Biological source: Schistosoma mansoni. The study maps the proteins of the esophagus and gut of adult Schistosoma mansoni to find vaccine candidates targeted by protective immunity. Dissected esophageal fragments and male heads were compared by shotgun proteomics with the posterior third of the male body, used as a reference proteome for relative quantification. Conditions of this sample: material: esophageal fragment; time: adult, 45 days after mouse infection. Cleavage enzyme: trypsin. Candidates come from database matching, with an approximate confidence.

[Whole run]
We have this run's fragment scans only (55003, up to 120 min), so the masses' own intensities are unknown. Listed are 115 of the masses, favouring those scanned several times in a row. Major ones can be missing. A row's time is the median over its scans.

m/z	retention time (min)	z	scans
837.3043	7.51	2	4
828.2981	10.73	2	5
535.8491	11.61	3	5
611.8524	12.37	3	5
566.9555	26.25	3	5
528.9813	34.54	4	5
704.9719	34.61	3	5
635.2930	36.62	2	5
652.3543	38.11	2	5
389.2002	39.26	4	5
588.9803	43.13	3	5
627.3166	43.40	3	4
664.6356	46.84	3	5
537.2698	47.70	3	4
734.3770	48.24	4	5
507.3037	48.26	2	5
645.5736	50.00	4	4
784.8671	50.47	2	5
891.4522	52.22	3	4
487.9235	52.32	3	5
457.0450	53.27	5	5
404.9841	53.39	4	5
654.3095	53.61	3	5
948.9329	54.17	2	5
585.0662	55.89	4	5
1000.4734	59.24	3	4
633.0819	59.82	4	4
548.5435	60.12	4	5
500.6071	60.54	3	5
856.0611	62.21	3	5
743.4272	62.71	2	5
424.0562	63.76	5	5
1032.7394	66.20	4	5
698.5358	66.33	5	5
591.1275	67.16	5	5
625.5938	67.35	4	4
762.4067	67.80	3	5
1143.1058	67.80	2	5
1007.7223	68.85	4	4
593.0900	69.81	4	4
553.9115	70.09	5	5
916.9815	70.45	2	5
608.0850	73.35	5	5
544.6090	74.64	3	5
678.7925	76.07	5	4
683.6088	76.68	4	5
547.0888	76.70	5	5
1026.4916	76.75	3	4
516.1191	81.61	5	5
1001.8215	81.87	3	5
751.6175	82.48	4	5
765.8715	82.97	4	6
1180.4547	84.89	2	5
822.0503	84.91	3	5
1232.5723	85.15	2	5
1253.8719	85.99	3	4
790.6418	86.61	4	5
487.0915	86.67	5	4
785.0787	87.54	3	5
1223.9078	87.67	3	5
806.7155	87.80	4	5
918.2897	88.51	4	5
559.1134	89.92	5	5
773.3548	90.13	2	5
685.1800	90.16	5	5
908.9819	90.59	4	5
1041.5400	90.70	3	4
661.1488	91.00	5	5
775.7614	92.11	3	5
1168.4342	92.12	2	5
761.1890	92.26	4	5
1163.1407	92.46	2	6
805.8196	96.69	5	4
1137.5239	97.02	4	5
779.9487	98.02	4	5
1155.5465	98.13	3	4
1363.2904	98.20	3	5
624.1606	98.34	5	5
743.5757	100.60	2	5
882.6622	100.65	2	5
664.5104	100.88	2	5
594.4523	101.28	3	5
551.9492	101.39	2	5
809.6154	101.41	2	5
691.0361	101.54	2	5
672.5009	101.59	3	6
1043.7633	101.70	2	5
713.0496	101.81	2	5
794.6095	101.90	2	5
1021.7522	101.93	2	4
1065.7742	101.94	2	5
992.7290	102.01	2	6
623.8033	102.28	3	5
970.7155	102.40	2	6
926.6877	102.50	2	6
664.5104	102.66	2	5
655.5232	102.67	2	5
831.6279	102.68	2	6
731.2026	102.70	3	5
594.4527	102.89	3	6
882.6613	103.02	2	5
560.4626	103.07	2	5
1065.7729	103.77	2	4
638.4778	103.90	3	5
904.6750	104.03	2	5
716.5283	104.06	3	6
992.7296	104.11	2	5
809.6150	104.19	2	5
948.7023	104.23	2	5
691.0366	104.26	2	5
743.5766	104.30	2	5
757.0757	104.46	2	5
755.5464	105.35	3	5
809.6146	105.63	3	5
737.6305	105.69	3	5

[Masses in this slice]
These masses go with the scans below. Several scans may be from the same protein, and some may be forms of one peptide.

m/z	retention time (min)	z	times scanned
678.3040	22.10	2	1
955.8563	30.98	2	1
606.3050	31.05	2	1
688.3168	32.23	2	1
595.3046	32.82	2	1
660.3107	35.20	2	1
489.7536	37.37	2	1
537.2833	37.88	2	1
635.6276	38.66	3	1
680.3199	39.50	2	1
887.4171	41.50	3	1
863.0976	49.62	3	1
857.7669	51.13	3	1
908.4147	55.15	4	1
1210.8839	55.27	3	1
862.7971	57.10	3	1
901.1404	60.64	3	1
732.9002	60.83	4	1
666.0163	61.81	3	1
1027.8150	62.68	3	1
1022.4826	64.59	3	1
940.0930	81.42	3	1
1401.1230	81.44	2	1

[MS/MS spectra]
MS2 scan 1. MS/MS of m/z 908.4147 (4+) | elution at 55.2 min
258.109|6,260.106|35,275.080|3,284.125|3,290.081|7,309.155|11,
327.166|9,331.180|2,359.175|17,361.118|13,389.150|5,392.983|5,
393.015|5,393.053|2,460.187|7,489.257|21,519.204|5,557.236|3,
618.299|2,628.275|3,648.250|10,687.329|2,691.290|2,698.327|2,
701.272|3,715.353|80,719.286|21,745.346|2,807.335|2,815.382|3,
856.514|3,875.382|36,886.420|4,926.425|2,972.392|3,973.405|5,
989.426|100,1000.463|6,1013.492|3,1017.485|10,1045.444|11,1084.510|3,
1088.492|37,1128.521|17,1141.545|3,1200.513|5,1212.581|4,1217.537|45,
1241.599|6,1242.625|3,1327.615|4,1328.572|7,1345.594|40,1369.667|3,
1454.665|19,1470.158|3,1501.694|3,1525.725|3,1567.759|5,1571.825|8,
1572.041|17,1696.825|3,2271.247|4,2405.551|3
Matched peaks:
258.109  int(QE)
260.106  b2
275.080  int(NC(+57.02))
284.125  int(PEG)
290.081  int(C(+57.02)E)
309.155  int(PTQ-18)
327.166  int(PTQ)
331.180  a3
359.175  b3
361.118  int(C(+57.02)EA)
389.150  int(VC(+57.02)E)
460.187  int(VC(+57.02)EA)
489.257  y4
519.204  b4
618.299  y5
648.250  b5
687.329  int(PYAFHA)
691.290  a6
698.327  y6-17
701.272  b6-18
715.353  y6
719.286  b6
875.382  y7
886.420  y15(2+)
972.392  y8-17
989.426  y8
1045.444  b9
1088.492  y9
1200.513  y10-17
1217.537  y10
1328.572  y11-17
1345.594  y11
Top candidate: C(+57.02)VVC(+57.02)EAPTQPYAFHAQANQLQEVNC(+57.02)PEGWAR (very high)

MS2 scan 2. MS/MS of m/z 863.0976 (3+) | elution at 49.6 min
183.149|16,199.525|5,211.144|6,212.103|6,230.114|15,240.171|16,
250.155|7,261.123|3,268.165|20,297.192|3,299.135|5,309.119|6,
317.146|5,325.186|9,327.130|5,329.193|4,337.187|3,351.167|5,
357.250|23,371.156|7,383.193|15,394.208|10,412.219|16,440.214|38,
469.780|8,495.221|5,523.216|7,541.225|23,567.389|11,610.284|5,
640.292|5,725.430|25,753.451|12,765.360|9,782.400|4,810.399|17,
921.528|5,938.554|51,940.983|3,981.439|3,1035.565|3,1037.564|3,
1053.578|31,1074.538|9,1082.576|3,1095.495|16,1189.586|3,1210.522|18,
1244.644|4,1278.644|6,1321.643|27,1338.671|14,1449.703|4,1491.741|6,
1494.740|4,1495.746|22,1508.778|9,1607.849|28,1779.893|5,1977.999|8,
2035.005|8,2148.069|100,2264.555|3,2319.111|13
Matched peaks:
183.149  int(PI-28)
211.144  int(PI)
240.171  a3
250.155  b3-18
268.165  b3
297.192  a4
325.186  b4
329.193  y3
371.156  int(PTGD)
383.193  int(PIGD)
412.219  a5
440.214  b5
469.780  y9(2+)
541.225  int(P(+15.99)GPTGD)
610.284  b7
725.430  y7
921.528  y9-17
938.554  y9
940.983  y19(2+)
1035.565  y10-18
1053.578  y10
1074.538  y22(2+)
1321.643  y13-17
1338.671  y13
1491.741  y15-17
1508.778  y15
1607.849  y16
1779.893  y18
1977.999  y20
2035.005  y21
2148.069  y22
Top candidate: GPIGDP(+15.99)GPTGDVGLP(+15.99)GDDGRP(+15.99)GLLGPR (moderate)

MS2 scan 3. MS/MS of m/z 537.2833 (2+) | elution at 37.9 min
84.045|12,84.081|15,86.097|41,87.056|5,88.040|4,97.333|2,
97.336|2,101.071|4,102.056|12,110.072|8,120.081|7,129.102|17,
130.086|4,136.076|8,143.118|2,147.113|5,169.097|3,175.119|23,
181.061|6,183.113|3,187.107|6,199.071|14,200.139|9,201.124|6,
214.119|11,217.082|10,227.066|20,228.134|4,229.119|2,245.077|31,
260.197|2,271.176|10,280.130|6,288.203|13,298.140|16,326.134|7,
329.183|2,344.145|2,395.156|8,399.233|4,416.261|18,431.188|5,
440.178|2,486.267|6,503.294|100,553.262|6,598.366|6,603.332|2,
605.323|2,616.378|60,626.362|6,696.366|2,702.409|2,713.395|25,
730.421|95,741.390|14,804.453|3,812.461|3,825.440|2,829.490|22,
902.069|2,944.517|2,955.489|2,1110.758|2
Matched peaks:
84.045  immonium E-18
86.097  immonium L/I
87.056  immonium N
88.040  immonium D
101.071  immonium Q
102.056  a1
175.119  y1
183.113  int(LS-18)
200.139  int(NL-28)
201.124  int(LS)
214.119  int(VN)
217.082  a2
227.066  b2-18
228.134  int(NL)
245.077  b2
271.176  y2-17
288.203  y2
326.134  b3-18
329.183  int(LSQ)
344.145  b3
399.233  y3-17
416.261  y3
440.178  b4-18
486.267  y4-17
503.294  y4
553.262  b5-18
598.366  y5-18
616.378  y5
713.395  y6-17
730.421  y6
812.461  y7-17
829.490  y7
944.517  y8
Top candidate: EDVNLSQIR (very high)

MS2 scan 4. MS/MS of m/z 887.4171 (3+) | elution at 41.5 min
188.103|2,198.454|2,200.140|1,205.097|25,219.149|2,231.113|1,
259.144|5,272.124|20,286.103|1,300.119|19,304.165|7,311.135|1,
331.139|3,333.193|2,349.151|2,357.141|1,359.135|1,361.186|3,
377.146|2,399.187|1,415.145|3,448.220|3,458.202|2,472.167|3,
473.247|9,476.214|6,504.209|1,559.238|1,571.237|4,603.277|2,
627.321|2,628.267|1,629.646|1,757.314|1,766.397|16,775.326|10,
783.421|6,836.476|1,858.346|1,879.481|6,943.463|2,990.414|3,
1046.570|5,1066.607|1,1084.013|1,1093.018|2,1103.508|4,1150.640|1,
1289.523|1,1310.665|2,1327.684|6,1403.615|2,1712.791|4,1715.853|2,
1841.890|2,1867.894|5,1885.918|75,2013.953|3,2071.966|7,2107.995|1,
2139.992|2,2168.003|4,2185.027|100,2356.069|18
Matched peaks:
205.097  b2
272.124  int(VGD)
286.103  int(GDP(+15.99))
300.119  int(P(+15.99)GE)
304.165  b3
333.193  a4
357.141  int(GEP(+15.99)G)
361.186  b4
415.145  int(DP(+15.99)GE)
448.220  a5
458.202  b5-18
473.247  y4
476.214  b5
559.238  int(P(+15.99)GGTTE)
628.267  b7-18
757.314  b8-18
766.397  y7-17
775.326  b8
783.421  y7
879.481  y8-17
943.463  y18(2+)
1066.607  y10
1084.013  y21-18(2+)
1093.018  y21(2+)
1150.640  y11-17
1310.665  y12-17
1327.684  y12
1715.853  y16
1867.894  y18-18
1885.918  y18
2071.966  y20
2168.003  y21-17
2185.027  y21
Top candidate: GFVGDP(+15.99)GEP(+15.99)GGTTEC(+57.02)TGILPGRP(+15.99)GQR (low)

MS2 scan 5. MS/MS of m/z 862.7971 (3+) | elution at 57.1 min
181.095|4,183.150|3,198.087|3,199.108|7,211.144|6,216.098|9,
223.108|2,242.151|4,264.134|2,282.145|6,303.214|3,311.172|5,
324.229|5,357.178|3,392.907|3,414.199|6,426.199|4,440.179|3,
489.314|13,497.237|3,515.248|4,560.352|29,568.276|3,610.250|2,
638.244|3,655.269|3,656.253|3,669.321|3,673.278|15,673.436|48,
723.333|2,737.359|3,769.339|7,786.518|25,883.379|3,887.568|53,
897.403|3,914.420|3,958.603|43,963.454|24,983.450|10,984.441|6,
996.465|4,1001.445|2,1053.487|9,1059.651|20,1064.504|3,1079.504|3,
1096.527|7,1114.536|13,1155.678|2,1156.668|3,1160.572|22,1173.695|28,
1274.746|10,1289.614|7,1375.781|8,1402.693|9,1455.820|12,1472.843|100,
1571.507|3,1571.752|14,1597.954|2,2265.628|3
Matched peaks:
183.150  int(LP-28)
198.087  int(NT-18)
199.108  int(PT)
211.144  int(LP)
216.098  int(NT)
242.151  int(IQ)
303.214  y2
357.178  int(DIQ)
414.199  int(PTTN)
440.179  b5-17
489.314  y4
515.248  int(PTTNT)
560.352  y5
655.269  b7-18
656.253  b7-17
673.278  b7
673.436  y6
769.339  b8-17
786.518  y7
887.568  y8
897.403  b9-17
914.420  b9
958.603  y9
983.450  b10-18
1001.445  b10
1059.651  y10
1096.527  b11-18
1114.536  b11
1155.678  y11-18
1156.668  y11-17
1173.695  y11
1274.746  y12
1375.781  y13
1455.820  y14-17
1472.843  y14
Top candidate: LGDGNTDIQSLPTTNTATILASVKR (very high)

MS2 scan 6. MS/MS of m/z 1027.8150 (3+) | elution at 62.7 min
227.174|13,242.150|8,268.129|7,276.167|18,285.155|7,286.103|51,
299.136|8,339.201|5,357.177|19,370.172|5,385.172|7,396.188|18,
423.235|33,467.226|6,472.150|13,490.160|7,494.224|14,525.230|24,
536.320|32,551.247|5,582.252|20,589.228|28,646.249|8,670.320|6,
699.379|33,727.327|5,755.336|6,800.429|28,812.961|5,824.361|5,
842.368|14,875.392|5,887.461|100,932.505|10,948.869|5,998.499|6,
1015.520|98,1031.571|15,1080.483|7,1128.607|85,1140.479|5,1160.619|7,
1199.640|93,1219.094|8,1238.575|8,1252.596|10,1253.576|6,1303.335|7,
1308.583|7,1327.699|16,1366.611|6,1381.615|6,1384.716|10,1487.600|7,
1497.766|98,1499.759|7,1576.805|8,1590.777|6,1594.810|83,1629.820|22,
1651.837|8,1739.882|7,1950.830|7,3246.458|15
Matched peaks:
242.150  int(LQ)
268.129  int(GPP(+15.99))
276.167  y2
286.103  int(P(+15.99)GD)
299.136  int(P(+15.99)GQ)
370.172  int(P(+15.99)GQA)
385.172  int(P(+15.99)GDV)
396.188  int(PP(+15.99)GQ)
423.235  y3
467.226  int(PP(+15.99)GQA)
472.150  b5-18
490.160  b5
494.224  int(PP(+15.99)GPE)
525.230  b6-64
536.320  y4
551.247  int(PP(+15.99)GPEG)
582.252  b7-64
589.228  b6
646.249  b7
699.379  y5
800.429  y6
887.461  y7
998.499  y8-17
1015.520  y8
1128.607  y9
1199.640  y10
1327.699  y11
1384.716  y12
1487.600  b16
1497.766  y13
1576.805  y14-18
1594.810  y14
1651.837  y15
Top candidate: GM(+15.99)P(+15.99)GDVGPP(+15.99)GPEGFSGPP(+15.99)GQALQSTYLFTR (moderate)

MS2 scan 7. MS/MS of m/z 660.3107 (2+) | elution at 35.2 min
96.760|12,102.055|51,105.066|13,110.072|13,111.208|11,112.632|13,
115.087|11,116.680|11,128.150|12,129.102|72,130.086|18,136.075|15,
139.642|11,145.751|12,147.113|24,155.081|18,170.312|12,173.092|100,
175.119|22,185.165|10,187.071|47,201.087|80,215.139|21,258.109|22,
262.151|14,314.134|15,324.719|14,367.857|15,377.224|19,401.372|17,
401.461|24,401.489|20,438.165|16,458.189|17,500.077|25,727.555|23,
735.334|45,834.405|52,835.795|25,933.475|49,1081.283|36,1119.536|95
Matched peaks:
102.055  immonium E
129.102  y1-18
130.086  y1-17
147.113  y1
173.092  a2
187.071  int(EG)
201.087  b2
258.109  b3
377.224  y3
458.189  int(VNED)
735.334  y6
834.405  y7
933.475  y8
1119.536  y10
Top candidate: AEGEVVNEDVMK (very high)

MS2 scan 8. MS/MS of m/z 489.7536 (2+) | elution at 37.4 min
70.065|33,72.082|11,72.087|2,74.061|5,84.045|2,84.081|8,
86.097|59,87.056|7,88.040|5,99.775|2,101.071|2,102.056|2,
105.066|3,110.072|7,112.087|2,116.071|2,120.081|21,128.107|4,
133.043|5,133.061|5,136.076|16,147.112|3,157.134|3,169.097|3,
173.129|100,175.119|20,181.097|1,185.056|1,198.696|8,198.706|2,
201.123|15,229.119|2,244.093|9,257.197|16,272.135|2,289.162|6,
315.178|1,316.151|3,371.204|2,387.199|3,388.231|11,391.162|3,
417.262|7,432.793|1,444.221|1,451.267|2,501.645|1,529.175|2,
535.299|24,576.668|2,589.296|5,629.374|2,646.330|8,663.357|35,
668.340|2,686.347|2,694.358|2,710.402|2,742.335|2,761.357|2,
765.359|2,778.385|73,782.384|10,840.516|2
Matched peaks:
72.082  immonium V
84.045  immonium Q-17
86.097  immonium L/I
87.056  immonium N
88.040  immonium D
101.071  immonium Q
112.087  immonium R-17
120.081  immonium F
173.129  a2
175.119  y1
201.123  b2
229.119  int(ID)
244.093  int(DQ)
272.135  y2-17
289.162  y2
316.151  b3
371.204  y3-17
388.231  y3
391.162  int(DQF)
535.299  y4
646.330  y5-17
663.357  y5
761.357  y6-17
778.385  y6
Top candidate: SIDQFVNR (very high)

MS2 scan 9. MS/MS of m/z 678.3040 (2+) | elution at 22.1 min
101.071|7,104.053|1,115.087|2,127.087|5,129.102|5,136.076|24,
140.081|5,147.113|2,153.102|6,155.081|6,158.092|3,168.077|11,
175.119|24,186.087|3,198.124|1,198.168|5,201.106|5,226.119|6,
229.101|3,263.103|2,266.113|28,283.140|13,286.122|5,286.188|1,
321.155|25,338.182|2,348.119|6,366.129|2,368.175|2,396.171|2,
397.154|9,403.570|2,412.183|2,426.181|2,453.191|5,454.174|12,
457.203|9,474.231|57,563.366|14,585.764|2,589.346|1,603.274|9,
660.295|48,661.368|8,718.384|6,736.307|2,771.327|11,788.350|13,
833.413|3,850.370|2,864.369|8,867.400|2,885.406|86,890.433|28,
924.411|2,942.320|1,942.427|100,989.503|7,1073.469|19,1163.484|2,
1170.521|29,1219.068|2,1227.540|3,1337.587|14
Matched peaks:
101.071  a1
104.053  immonium M
127.087  int(GP-28)
155.081  int(GP)
158.092  a2
168.077  b2-18
175.119  y1
186.087  b2
198.124  int(PQ-28)
201.106  int(PM-28)
226.119  int(PQ)
229.101  int(PM)
266.113  b3-17
283.140  b3
286.122  int(GPM)
396.171  b4-18
397.154  b4-17
412.183  int(PQGE)
453.191  b5-18
454.174  b5-17
457.203  y4-17
474.231  y4
585.764  y11(2+)
603.274  y5
660.295  y6
736.307  b8-17
771.327  y7-17
788.350  y7
864.369  b9-18
867.400  y8-18
885.406  y8
924.411  y9-18
942.427  y9
1073.469  y10
1163.484  b12-18
1170.521  y11
1227.540  y12
Top candidate: QGPMGPQGEP(+15.99)GER (very high)

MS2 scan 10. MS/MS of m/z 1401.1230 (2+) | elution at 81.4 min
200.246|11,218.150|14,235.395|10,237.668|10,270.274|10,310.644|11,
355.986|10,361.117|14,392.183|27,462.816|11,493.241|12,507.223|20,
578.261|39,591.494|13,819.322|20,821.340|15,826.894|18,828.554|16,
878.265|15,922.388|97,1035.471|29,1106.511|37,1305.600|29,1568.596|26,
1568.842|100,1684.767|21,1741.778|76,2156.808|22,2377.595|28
Matched peaks:
218.150  y2
361.117  int(EAC(+57.02))
507.223  y4
578.261  y5
819.322  b8
821.340  y7
922.388  y8
1035.471  y9
1106.511  y10
1305.600  y12
1684.767  y15
1741.778  y16
Top candidate: DGGLESMELQGTMFAQAITNEAC(+57.02)EAK (high)

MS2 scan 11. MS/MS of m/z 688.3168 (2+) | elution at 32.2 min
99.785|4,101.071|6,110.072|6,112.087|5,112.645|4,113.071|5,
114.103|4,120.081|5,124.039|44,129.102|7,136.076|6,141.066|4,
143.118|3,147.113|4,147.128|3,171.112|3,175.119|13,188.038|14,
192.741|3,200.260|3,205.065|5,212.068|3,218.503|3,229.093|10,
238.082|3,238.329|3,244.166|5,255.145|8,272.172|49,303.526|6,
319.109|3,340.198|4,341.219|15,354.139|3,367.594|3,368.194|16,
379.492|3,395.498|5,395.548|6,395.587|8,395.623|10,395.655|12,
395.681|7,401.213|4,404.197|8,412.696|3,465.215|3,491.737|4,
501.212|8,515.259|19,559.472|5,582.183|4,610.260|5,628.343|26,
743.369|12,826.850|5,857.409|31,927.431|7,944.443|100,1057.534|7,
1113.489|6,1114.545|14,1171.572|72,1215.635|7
Matched peaks:
112.087  immonium R-17
141.066  b2-64
143.118  int(GL-28)
171.112  int(GL)
175.119  y1
205.065  b2
255.145  y2-17
272.172  y2
319.109  b4
368.194  b5-64
401.213  y3
501.212  b6-18
515.259  y4
628.343  y5
743.369  y6
857.409  y7
944.443  y8
1057.534  y9
1114.545  y10
1171.572  y11
Top candidate: GM(+15.99)GGLSNDLNEPR (very high)

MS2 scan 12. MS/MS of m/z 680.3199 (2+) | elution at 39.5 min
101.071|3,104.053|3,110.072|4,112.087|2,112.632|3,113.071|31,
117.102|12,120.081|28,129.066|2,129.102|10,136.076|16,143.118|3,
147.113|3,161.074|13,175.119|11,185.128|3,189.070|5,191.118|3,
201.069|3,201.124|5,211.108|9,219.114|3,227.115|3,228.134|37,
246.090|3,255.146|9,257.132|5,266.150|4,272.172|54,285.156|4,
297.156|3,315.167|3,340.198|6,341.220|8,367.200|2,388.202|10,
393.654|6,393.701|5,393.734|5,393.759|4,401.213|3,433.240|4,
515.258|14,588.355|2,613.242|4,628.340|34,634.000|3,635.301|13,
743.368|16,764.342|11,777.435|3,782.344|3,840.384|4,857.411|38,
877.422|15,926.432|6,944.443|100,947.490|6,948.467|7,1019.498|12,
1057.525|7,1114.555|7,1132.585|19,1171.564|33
Compared with scan 11, this peptide measures about 15.99 Da lighter. Recurring here: that scan's y4, y5, y6, y7, y8, y9, y10 and y11. Shifted by that mass: that scan's b2 to 189.070.
Matched peaks:
104.053  immonium M
112.087  immonium R-17
161.074  a2
175.119  y1
189.070  b2
201.124  int(LS)
228.134  int(LN)
246.090  b3
255.146  y2-17
272.172  y2
297.156  int(LSN-18)
315.167  int(LSN)
401.213  y3
515.258  y4
628.340  y5
743.368  y6
840.384  y7-17
857.411  y7
926.432  y8-18
944.443  y8
1057.525  y9
1114.555  y10
1171.564  y11
Top candidate: GMGGLSNDLNEPR (very high)

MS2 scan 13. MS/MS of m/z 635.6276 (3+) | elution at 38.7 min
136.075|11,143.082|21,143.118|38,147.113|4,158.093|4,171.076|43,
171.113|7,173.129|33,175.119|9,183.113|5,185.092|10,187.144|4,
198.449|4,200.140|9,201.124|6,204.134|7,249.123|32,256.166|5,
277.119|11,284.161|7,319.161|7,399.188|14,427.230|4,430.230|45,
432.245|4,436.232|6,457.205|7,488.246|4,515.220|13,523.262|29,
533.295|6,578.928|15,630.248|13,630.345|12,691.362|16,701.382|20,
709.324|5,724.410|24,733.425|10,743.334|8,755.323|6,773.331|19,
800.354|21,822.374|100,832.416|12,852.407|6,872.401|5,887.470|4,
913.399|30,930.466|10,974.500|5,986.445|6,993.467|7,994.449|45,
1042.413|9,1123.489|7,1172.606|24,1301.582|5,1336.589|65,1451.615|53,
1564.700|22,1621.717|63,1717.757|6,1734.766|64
Matched peaks:
143.082  int(P(+15.99)G-28)
143.118  a2
158.093  y1-17
171.076  int(P(+15.99)G)
171.113  b2
175.119  y1
256.166  a3
284.161  b3
399.188  int(P(+15.99)GID)
436.232  y4
523.262  y5
578.928  y17(3+)
709.324  y7
755.323  b16-17(2+)
822.374  y8
1336.589  y13
1451.615  y14
1564.700  y15
1621.717  y16
1734.766  y17
Top candidate: GLP(+15.99)GIDGERGDP(+15.99)GESGFGR (high)

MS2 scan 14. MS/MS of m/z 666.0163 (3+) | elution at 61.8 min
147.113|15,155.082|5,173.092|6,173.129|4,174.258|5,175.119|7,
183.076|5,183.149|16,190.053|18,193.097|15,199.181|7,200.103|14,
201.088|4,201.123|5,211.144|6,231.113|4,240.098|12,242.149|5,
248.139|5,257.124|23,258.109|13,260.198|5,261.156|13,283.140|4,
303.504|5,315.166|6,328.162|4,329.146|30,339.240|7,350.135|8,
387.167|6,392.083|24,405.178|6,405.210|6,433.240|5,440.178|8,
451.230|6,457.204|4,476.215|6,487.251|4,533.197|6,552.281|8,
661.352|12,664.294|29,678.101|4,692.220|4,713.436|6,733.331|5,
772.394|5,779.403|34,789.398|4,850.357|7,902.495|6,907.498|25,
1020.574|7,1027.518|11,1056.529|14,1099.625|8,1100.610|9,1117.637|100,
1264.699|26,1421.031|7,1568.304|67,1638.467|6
Matched peaks:
147.113  y1
240.098  b3-17
257.124  b3
261.156  y2
328.162  b4
329.146  int(QAE)
339.240  int(PLK)
387.167  int(EQF-18)
405.178  int(EQF)
405.210  y4
440.178  b5-17
457.204  b5
476.215  int(AEQF)
552.281  y5
713.436  int(PLKLNF)
779.403  y7
907.498  y8
1099.625  y10-18
1100.610  y10-17
1117.637  y10
1264.699  y11
Top candidate: GAQAEQFFPLKLNFGSNK (very high)

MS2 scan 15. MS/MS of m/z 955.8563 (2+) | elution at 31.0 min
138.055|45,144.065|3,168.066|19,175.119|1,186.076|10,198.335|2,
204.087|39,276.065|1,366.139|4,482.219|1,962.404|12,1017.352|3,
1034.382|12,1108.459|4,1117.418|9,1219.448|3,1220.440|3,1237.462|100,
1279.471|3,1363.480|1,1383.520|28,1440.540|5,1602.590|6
Matched peaks:
138.055  HexNAc fragment oxonium
144.065  HexNAc fragment oxonium
168.066  HexNAc-2H2O oxonium
175.119  y1
186.076  HexNAc-H2O oxonium
204.087  HexNAc oxonium
276.065  b2
366.139  HexHexNAc oxonium
482.219  y3
1034.382  Y0
1237.462  Y1
1383.520  Y1+Fuc
1440.540  Y2
1602.590  Y3
Top candidate: C(+57.02)DYN(+876.32)FC(+57.02)R (high)

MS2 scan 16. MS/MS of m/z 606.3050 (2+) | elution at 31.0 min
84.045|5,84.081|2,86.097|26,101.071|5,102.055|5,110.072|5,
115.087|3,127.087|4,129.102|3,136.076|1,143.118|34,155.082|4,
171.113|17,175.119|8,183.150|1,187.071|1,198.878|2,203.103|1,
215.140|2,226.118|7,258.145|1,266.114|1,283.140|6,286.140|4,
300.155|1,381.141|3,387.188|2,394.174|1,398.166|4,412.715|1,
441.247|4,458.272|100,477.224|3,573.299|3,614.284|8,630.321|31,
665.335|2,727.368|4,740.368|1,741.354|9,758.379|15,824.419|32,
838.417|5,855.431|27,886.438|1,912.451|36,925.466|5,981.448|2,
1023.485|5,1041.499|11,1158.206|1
Matched peaks:
84.045  immonium E-18
86.097  immonium L/I
101.071  immonium Q
102.055  immonium E
127.087  int(GP-28)
143.118  a2
155.082  int(GP)
171.113  b2
175.119  y1
187.071  int(EG)
226.118  int(PQ)
283.140  int(GPQ)
300.155  b3
398.166  int(PQGD)
441.247  y4-17
458.272  y4
573.299  y5
630.321  y6
740.368  y7-18
741.354  y7-17
758.379  y7
855.431  y8
912.451  y9
1023.485  y10-18
1041.499  y10
Top candidate: GLEGPQGDP(+15.99)GLR (moderate)

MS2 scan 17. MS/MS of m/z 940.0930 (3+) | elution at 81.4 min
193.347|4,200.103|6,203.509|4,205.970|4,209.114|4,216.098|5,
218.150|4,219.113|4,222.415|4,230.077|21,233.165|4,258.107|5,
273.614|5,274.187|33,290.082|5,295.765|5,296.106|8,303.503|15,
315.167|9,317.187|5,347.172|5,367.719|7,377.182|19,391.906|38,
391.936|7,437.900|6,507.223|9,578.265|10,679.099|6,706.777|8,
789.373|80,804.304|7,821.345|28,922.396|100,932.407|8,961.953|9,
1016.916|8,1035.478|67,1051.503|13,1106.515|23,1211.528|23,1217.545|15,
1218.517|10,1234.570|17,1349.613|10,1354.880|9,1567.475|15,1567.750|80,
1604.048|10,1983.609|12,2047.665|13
Matched peaks:
218.150  y2
230.077  b3
347.172  int(FAQ)
507.223  y4
578.265  y5
821.345  y7
922.396  y8
932.407  b9
1035.478  y9
1106.515  y10
1217.545  y11-17
1234.570  y11
Top candidate: DGGLESMELQGTM(+15.99)FAQAITNEAC(+57.02)EAK isolated at M+1 (high)

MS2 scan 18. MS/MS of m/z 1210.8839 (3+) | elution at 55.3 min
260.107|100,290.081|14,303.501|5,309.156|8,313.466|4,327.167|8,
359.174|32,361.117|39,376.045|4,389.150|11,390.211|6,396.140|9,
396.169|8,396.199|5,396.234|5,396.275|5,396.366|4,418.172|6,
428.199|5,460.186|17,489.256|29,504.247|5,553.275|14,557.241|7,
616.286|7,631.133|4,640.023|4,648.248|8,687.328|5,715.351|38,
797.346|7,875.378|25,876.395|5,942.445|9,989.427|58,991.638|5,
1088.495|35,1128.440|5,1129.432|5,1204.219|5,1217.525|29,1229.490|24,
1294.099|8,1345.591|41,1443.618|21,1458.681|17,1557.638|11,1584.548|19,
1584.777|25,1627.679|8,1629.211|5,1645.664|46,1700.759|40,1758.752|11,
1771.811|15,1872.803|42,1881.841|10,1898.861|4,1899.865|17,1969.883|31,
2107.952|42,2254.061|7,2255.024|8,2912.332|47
Same neutral mass as scan 1, in a different charge state and at about the same time. Shared peaks include scan 1's b5, y4, y6, y7, y8, y9, y10 and y11.
Matched peaks:
260.107  b2
290.081  int(C(+57.02)E)
309.156  int(PTQ-18)
327.167  int(PTQ)
359.174  b3
361.117  int(C(+57.02)EA)
389.150  int(VC(+57.02)E)
460.186  int(VC(+57.02)EA)
489.256  y4
616.286  int(PYAFH)
648.248  b5
687.328  int(PYAFHA)
715.351  y6
875.378  y7
989.427  y8
1088.495  y9
1217.525  y10
1345.591  y11
1458.681  y12
1700.759  y14
1771.811  y15
1881.841  y16-18
1899.865  y16
2107.952  y18
2255.024  y19
2912.332  y25
Top candidate: C(+57.02)VVC(+57.02)EAPTQPYAFHAQANQLQEVNC(+57.02)PEGWAR (very high)

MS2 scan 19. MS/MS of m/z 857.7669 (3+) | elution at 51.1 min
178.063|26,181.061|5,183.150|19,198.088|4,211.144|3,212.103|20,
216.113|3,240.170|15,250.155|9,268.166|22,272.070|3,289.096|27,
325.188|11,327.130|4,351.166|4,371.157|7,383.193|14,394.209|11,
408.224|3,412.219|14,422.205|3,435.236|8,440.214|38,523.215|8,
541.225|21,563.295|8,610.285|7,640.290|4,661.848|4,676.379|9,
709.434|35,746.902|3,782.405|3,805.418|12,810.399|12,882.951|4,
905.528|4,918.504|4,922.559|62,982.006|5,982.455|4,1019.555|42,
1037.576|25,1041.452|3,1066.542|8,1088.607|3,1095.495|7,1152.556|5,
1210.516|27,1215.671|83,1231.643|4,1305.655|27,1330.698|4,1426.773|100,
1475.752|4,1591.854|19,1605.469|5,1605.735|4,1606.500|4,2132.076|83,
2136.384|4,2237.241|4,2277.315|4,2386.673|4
Matched peaks:
183.150  int(PI-28)
211.144  int(PI)
240.170  a3
250.155  b3-18
268.166  b3
325.188  b4
371.157  int(PTGD)
383.193  int(PIGD)
412.219  a5
422.205  b5-18
440.214  b5
541.225  int(P(+15.99)GPTGD)
610.285  b7
661.848  y13(2+)
709.434  y7
746.902  y15(2+)
905.528  y9-17
922.559  y9
1037.576  y10
1066.542  y22(2+)
1152.556  y24(2+)
1305.655  y13-17
1475.752  y15-17
1591.854  y16
2132.076  y22
Top candidate: GPIGDP(+15.99)GPTGDVGLP(+15.99)GDDGRPGLLGPR (low)

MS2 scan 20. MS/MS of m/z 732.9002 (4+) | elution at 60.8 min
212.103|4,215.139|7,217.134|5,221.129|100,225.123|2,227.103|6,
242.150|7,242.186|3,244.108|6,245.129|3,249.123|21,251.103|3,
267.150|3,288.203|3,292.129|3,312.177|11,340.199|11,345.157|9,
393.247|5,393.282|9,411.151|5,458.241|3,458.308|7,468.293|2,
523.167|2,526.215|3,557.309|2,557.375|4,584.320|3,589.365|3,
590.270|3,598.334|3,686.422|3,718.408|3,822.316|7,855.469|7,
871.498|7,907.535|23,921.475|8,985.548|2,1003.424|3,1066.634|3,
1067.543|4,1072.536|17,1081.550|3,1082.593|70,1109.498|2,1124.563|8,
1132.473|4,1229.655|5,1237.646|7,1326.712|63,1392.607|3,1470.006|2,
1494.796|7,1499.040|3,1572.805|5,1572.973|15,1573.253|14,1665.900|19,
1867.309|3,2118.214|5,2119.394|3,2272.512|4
Matched peaks:
212.103  int(PN)
217.134  int(PF-28)
221.129  a2
242.150  int(IQ)
242.186  int(IK)
244.108  int(GW)
245.129  int(PF)
249.123  b2
288.203  y2
340.199  int(KPGG)
345.157  int(TGW)
458.241  int(TGWI)
458.308  y4
557.375  y5
584.320  int(PGGKPF)
686.422  y6
871.498  y8
985.548  y9
1082.593  y10
1229.655  y11
1326.712  y12
1494.796  y14-17
1665.900  y16
Top candidate: TFTSTGWIQIKPGGKPFPNGQEVGILR (high)

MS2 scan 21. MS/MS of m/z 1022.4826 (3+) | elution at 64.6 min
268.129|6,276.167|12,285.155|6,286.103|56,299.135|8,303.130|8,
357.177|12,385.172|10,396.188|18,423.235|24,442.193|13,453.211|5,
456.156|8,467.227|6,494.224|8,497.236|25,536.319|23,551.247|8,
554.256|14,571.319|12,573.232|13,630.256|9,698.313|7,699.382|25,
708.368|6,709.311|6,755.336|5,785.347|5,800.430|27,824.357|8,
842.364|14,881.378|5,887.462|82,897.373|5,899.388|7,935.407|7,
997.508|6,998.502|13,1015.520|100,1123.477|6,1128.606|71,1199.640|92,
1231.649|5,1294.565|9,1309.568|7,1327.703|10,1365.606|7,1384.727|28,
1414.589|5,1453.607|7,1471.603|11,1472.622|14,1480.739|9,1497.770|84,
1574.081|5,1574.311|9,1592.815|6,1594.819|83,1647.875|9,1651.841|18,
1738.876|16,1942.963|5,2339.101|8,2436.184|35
Matched peaks:
268.129  int(GPP(+15.99))
276.167  y2
286.103  int(P(+15.99)GD)
299.135  int(P(+15.99)GQ)
385.172  int(P(+15.99)GDV)
396.188  int(PP(+15.99)GQ)
423.235  y3
442.193  int(P(+15.99)GDVG)
456.156  b5-18
467.227  int(PP(+15.99)GQA)
494.224  int(PP(+15.99)GPE)
536.319  y4
551.247  int(PP(+15.99)GPEG)
573.232  b6
630.256  b7
699.382  y5
800.430  y6
887.462  y7
897.373  b10
997.508  y8-18
998.502  y8-17
1015.520  y8
1123.477  b12
1128.606  y9
1199.640  y10
1327.703  y11
1384.727  y12
1414.589  b15
1453.607  b16-18
1471.603  b16
1480.739  y13-17
1497.770  y13
1594.819  y14
1651.841  y15
1738.876  y16
1942.963  y18
2436.184  y23
Top candidate: GMP(+15.99)GDVGPP(+15.99)GPEGFSGPP(+15.99)GQALQSTYLFTR (low); GM(+15.99)PGDVGPP(+15.99)GPEGFSGPP(+15.99)GQALQSTYLFTR (very low); GMP(+15.99)GDVGPPGP(+15.99)EGFSGPP(+15.99)GQALQSTYLFTR (very low)
Positional isomers that this scan does not fully resolve.

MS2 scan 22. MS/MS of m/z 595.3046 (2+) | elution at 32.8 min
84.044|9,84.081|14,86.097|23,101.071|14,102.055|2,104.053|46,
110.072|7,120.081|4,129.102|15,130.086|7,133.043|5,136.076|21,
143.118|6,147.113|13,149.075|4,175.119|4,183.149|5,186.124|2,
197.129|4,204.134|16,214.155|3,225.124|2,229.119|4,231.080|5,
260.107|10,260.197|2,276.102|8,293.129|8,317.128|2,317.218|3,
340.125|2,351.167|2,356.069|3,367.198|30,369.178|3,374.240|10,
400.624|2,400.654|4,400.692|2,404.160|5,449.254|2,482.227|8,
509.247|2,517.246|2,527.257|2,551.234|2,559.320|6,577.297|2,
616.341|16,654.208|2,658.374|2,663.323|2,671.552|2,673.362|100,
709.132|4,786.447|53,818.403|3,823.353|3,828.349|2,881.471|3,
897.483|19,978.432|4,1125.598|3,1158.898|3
Matched peaks:
84.044  immonium Q-17
84.081  immonium K-17
86.097  immonium L/I
101.071  immonium Q
104.053  immonium M
129.102  y1-18
130.086  y1-17
147.113  y1
260.107  int(MQ)
260.197  y2
276.102  b3
317.128  int(GMQ)
317.218  y3
374.240  y4
404.160  b4
517.246  b5
559.320  y6
616.341  y7
673.362  y8
786.447  y9
897.483  y10-17
Top candidate: SGMQLGGGQGGLK (very high)

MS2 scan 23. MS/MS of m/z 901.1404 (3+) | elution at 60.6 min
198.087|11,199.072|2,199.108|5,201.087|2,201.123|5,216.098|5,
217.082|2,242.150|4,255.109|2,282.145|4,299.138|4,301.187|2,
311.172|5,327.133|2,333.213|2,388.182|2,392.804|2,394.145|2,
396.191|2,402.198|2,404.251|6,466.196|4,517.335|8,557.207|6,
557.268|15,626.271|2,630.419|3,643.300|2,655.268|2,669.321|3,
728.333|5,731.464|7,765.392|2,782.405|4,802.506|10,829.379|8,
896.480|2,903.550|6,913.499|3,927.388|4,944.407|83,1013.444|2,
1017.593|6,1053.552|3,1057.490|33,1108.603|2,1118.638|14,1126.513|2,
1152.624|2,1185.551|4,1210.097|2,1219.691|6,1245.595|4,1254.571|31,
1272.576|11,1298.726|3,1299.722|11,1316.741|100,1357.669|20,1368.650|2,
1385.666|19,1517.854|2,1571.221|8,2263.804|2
Matched peaks:
198.087  int(NT-18)
199.072  int(TD-18)
199.108  int(PT)
201.123  int(SL)
216.098  int(NT)
217.082  int(TD)
242.150  int(IQ)
255.109  b2-17
299.138  b6-17(2+)
333.213  y3
388.182  int(TNTA)
404.251  y4
517.335  y5
557.268  b5
630.419  y6
728.333  b7
731.464  y7
802.506  y8
829.379  b8
903.550  y9
927.388  b9-17
944.407  b9
1017.593  y10
1057.490  b10
1118.638  y11
1185.551  b11
1219.691  y12
1254.571  b12-18
1272.576  b12
1298.726  y13-18
1299.722  y13-17
1316.741  y13
1357.669  a13
1368.650  b13-17
1385.666  b13
Top candidate: DRLGDGNTDIQSLPTTNTATILASVK (very high)

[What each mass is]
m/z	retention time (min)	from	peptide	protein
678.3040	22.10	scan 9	QGPMGPQGEP(+15.99)GER	Collagen IV NC1 domain-containing protein (A0A5K4F2I7)
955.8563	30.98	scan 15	C(+57.02)DYN(+876.32)FC(+57.02)R	Collagen IV NC1 domain-containing protein (A0A5K4F2I7)
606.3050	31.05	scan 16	GLEGPQGDP(+15.99)GLR (uncertain)	Collagen IV NC1 domain-containing protein (A0A5K4F2I7), if the peptide is right
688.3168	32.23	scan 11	GM(+15.99)GGLSNDLNEPR	Coatomer subunit delta (A0A5K4F7M2)
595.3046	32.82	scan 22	SGMQLGGGQGGLK	Coatomer subunit delta (A0A5K4F7M2)
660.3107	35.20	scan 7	AEGEVVNEDVMK	Coatomer subunit delta (A0A5K4F7M2)
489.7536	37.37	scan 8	SIDQFVNR	Coatomer subunit delta (A0A5K4F7M2)
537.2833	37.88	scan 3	EDVNLSQIR	Coatomer subunit delta (A0A5K4F7M2)
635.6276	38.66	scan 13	GLP(+15.99)GIDGERGDP(+15.99)GESGFGR	Collagen IV NC1 domain-containing protein (A0A5K4F2I7)
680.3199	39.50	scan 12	GMGGLSNDLNEPR	Coatomer subunit delta (A0A5K4F7M2)
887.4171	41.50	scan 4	GFVGDP(+15.99)GEP(+15.99)GGTTEC(+57.02)TGILPGRP(+15.99)GQR (only a guess)	Collagen IV NC1 domain-containing protein (A0A5K4F2I7), if the peptide is right
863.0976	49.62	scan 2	GPIGDP(+15.99)GPTGDVGLP(+15.99)GDDGRP(+15.99)GLLGPR (uncertain)	Collagen IV NC1 domain-containing protein (A0A5K4F2I7), if the peptide is right
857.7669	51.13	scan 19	GPIGDP(+15.99)GPTGDVGLP(+15.99)GDDGRPGLLGPR (only a guess)	Collagen IV NC1 domain-containing protein (A0A5K4F2I7), if the peptide is right
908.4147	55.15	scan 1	C(+57.02)VVC(+57.02)EAPTQPYAFHAQANQLQEVNC(+57.02)PEGWAR	Collagen IV NC1 domain-containing protein (A0A5K4F2I7)
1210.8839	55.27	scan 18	C(+57.02)VVC(+57.02)EAPTQPYAFHAQANQLQEVNC(+57.02)PEGWAR	Collagen IV NC1 domain-containing protein (A0A5K4F2I7)
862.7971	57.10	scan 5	LGDGNTDIQSLPTTNTATILASVKR	Coatomer subunit delta (A0A5K4F7M2)
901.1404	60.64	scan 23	DRLGDGNTDIQSLPTTNTATILASVK	Coatomer subunit delta (A0A5K4F7M2)
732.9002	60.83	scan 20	TFTSTGWIQIKPGGKPFPNGQEVGILR	Coatomer subunit delta (A0A5K4F7M2)
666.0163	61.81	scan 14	GAQAEQFFPLKLNFGSNK	Coatomer subunit delta (A0A5K4F7M2)
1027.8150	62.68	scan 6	GM(+15.99)P(+15.99)GDVGPP(+15.99)GPEGFSGPP(+15.99)GQALQSTYLFTR (uncertain)	Collagen IV NC1 domain-containing protein (A0A5K4F2I7), if the peptide is right
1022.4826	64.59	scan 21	GMP(+15.99)GDVGPP(+15.99)GPEGFSGPP(+15.99)GQALQSTYLFTR (uncertain)	Collagen IV NC1 domain-containing protein (A0A5K4F2I7), if the peptide is right
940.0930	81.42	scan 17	DGGLESMELQGTM(+15.99)FAQAITNEAC(+57.02)EAK isolated at M+1	Coatomer subunit delta (A0A5K4F7M2)
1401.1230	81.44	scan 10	DGGLESMELQGTMFAQAITNEAC(+57.02)EAK	Coatomer subunit delta (A0A5K4F7M2)

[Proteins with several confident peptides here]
- Scans 1, 9, 13, 15 and 18: 4 peptides of Collagen IV NC1 domain-containing protein (A0A5K4F2I7). These scans cover residues 56-62, 170-188, 542-554 and 1657-1687 of its 1791 residues. Scans 2, 4, 6, 16, 19 and 21 may belong here too.
- Scans 3, 5, 7, 8, 10, 11, 12, 14, 17, 20, 22 and 23: 10 peptides of Coatomer subunit delta (A0A5K4F7M2). These scans cover residues 123-131, 193-205, 211-258, 261-272, 317-342, 373-399 and 499-516 of its 551 residues.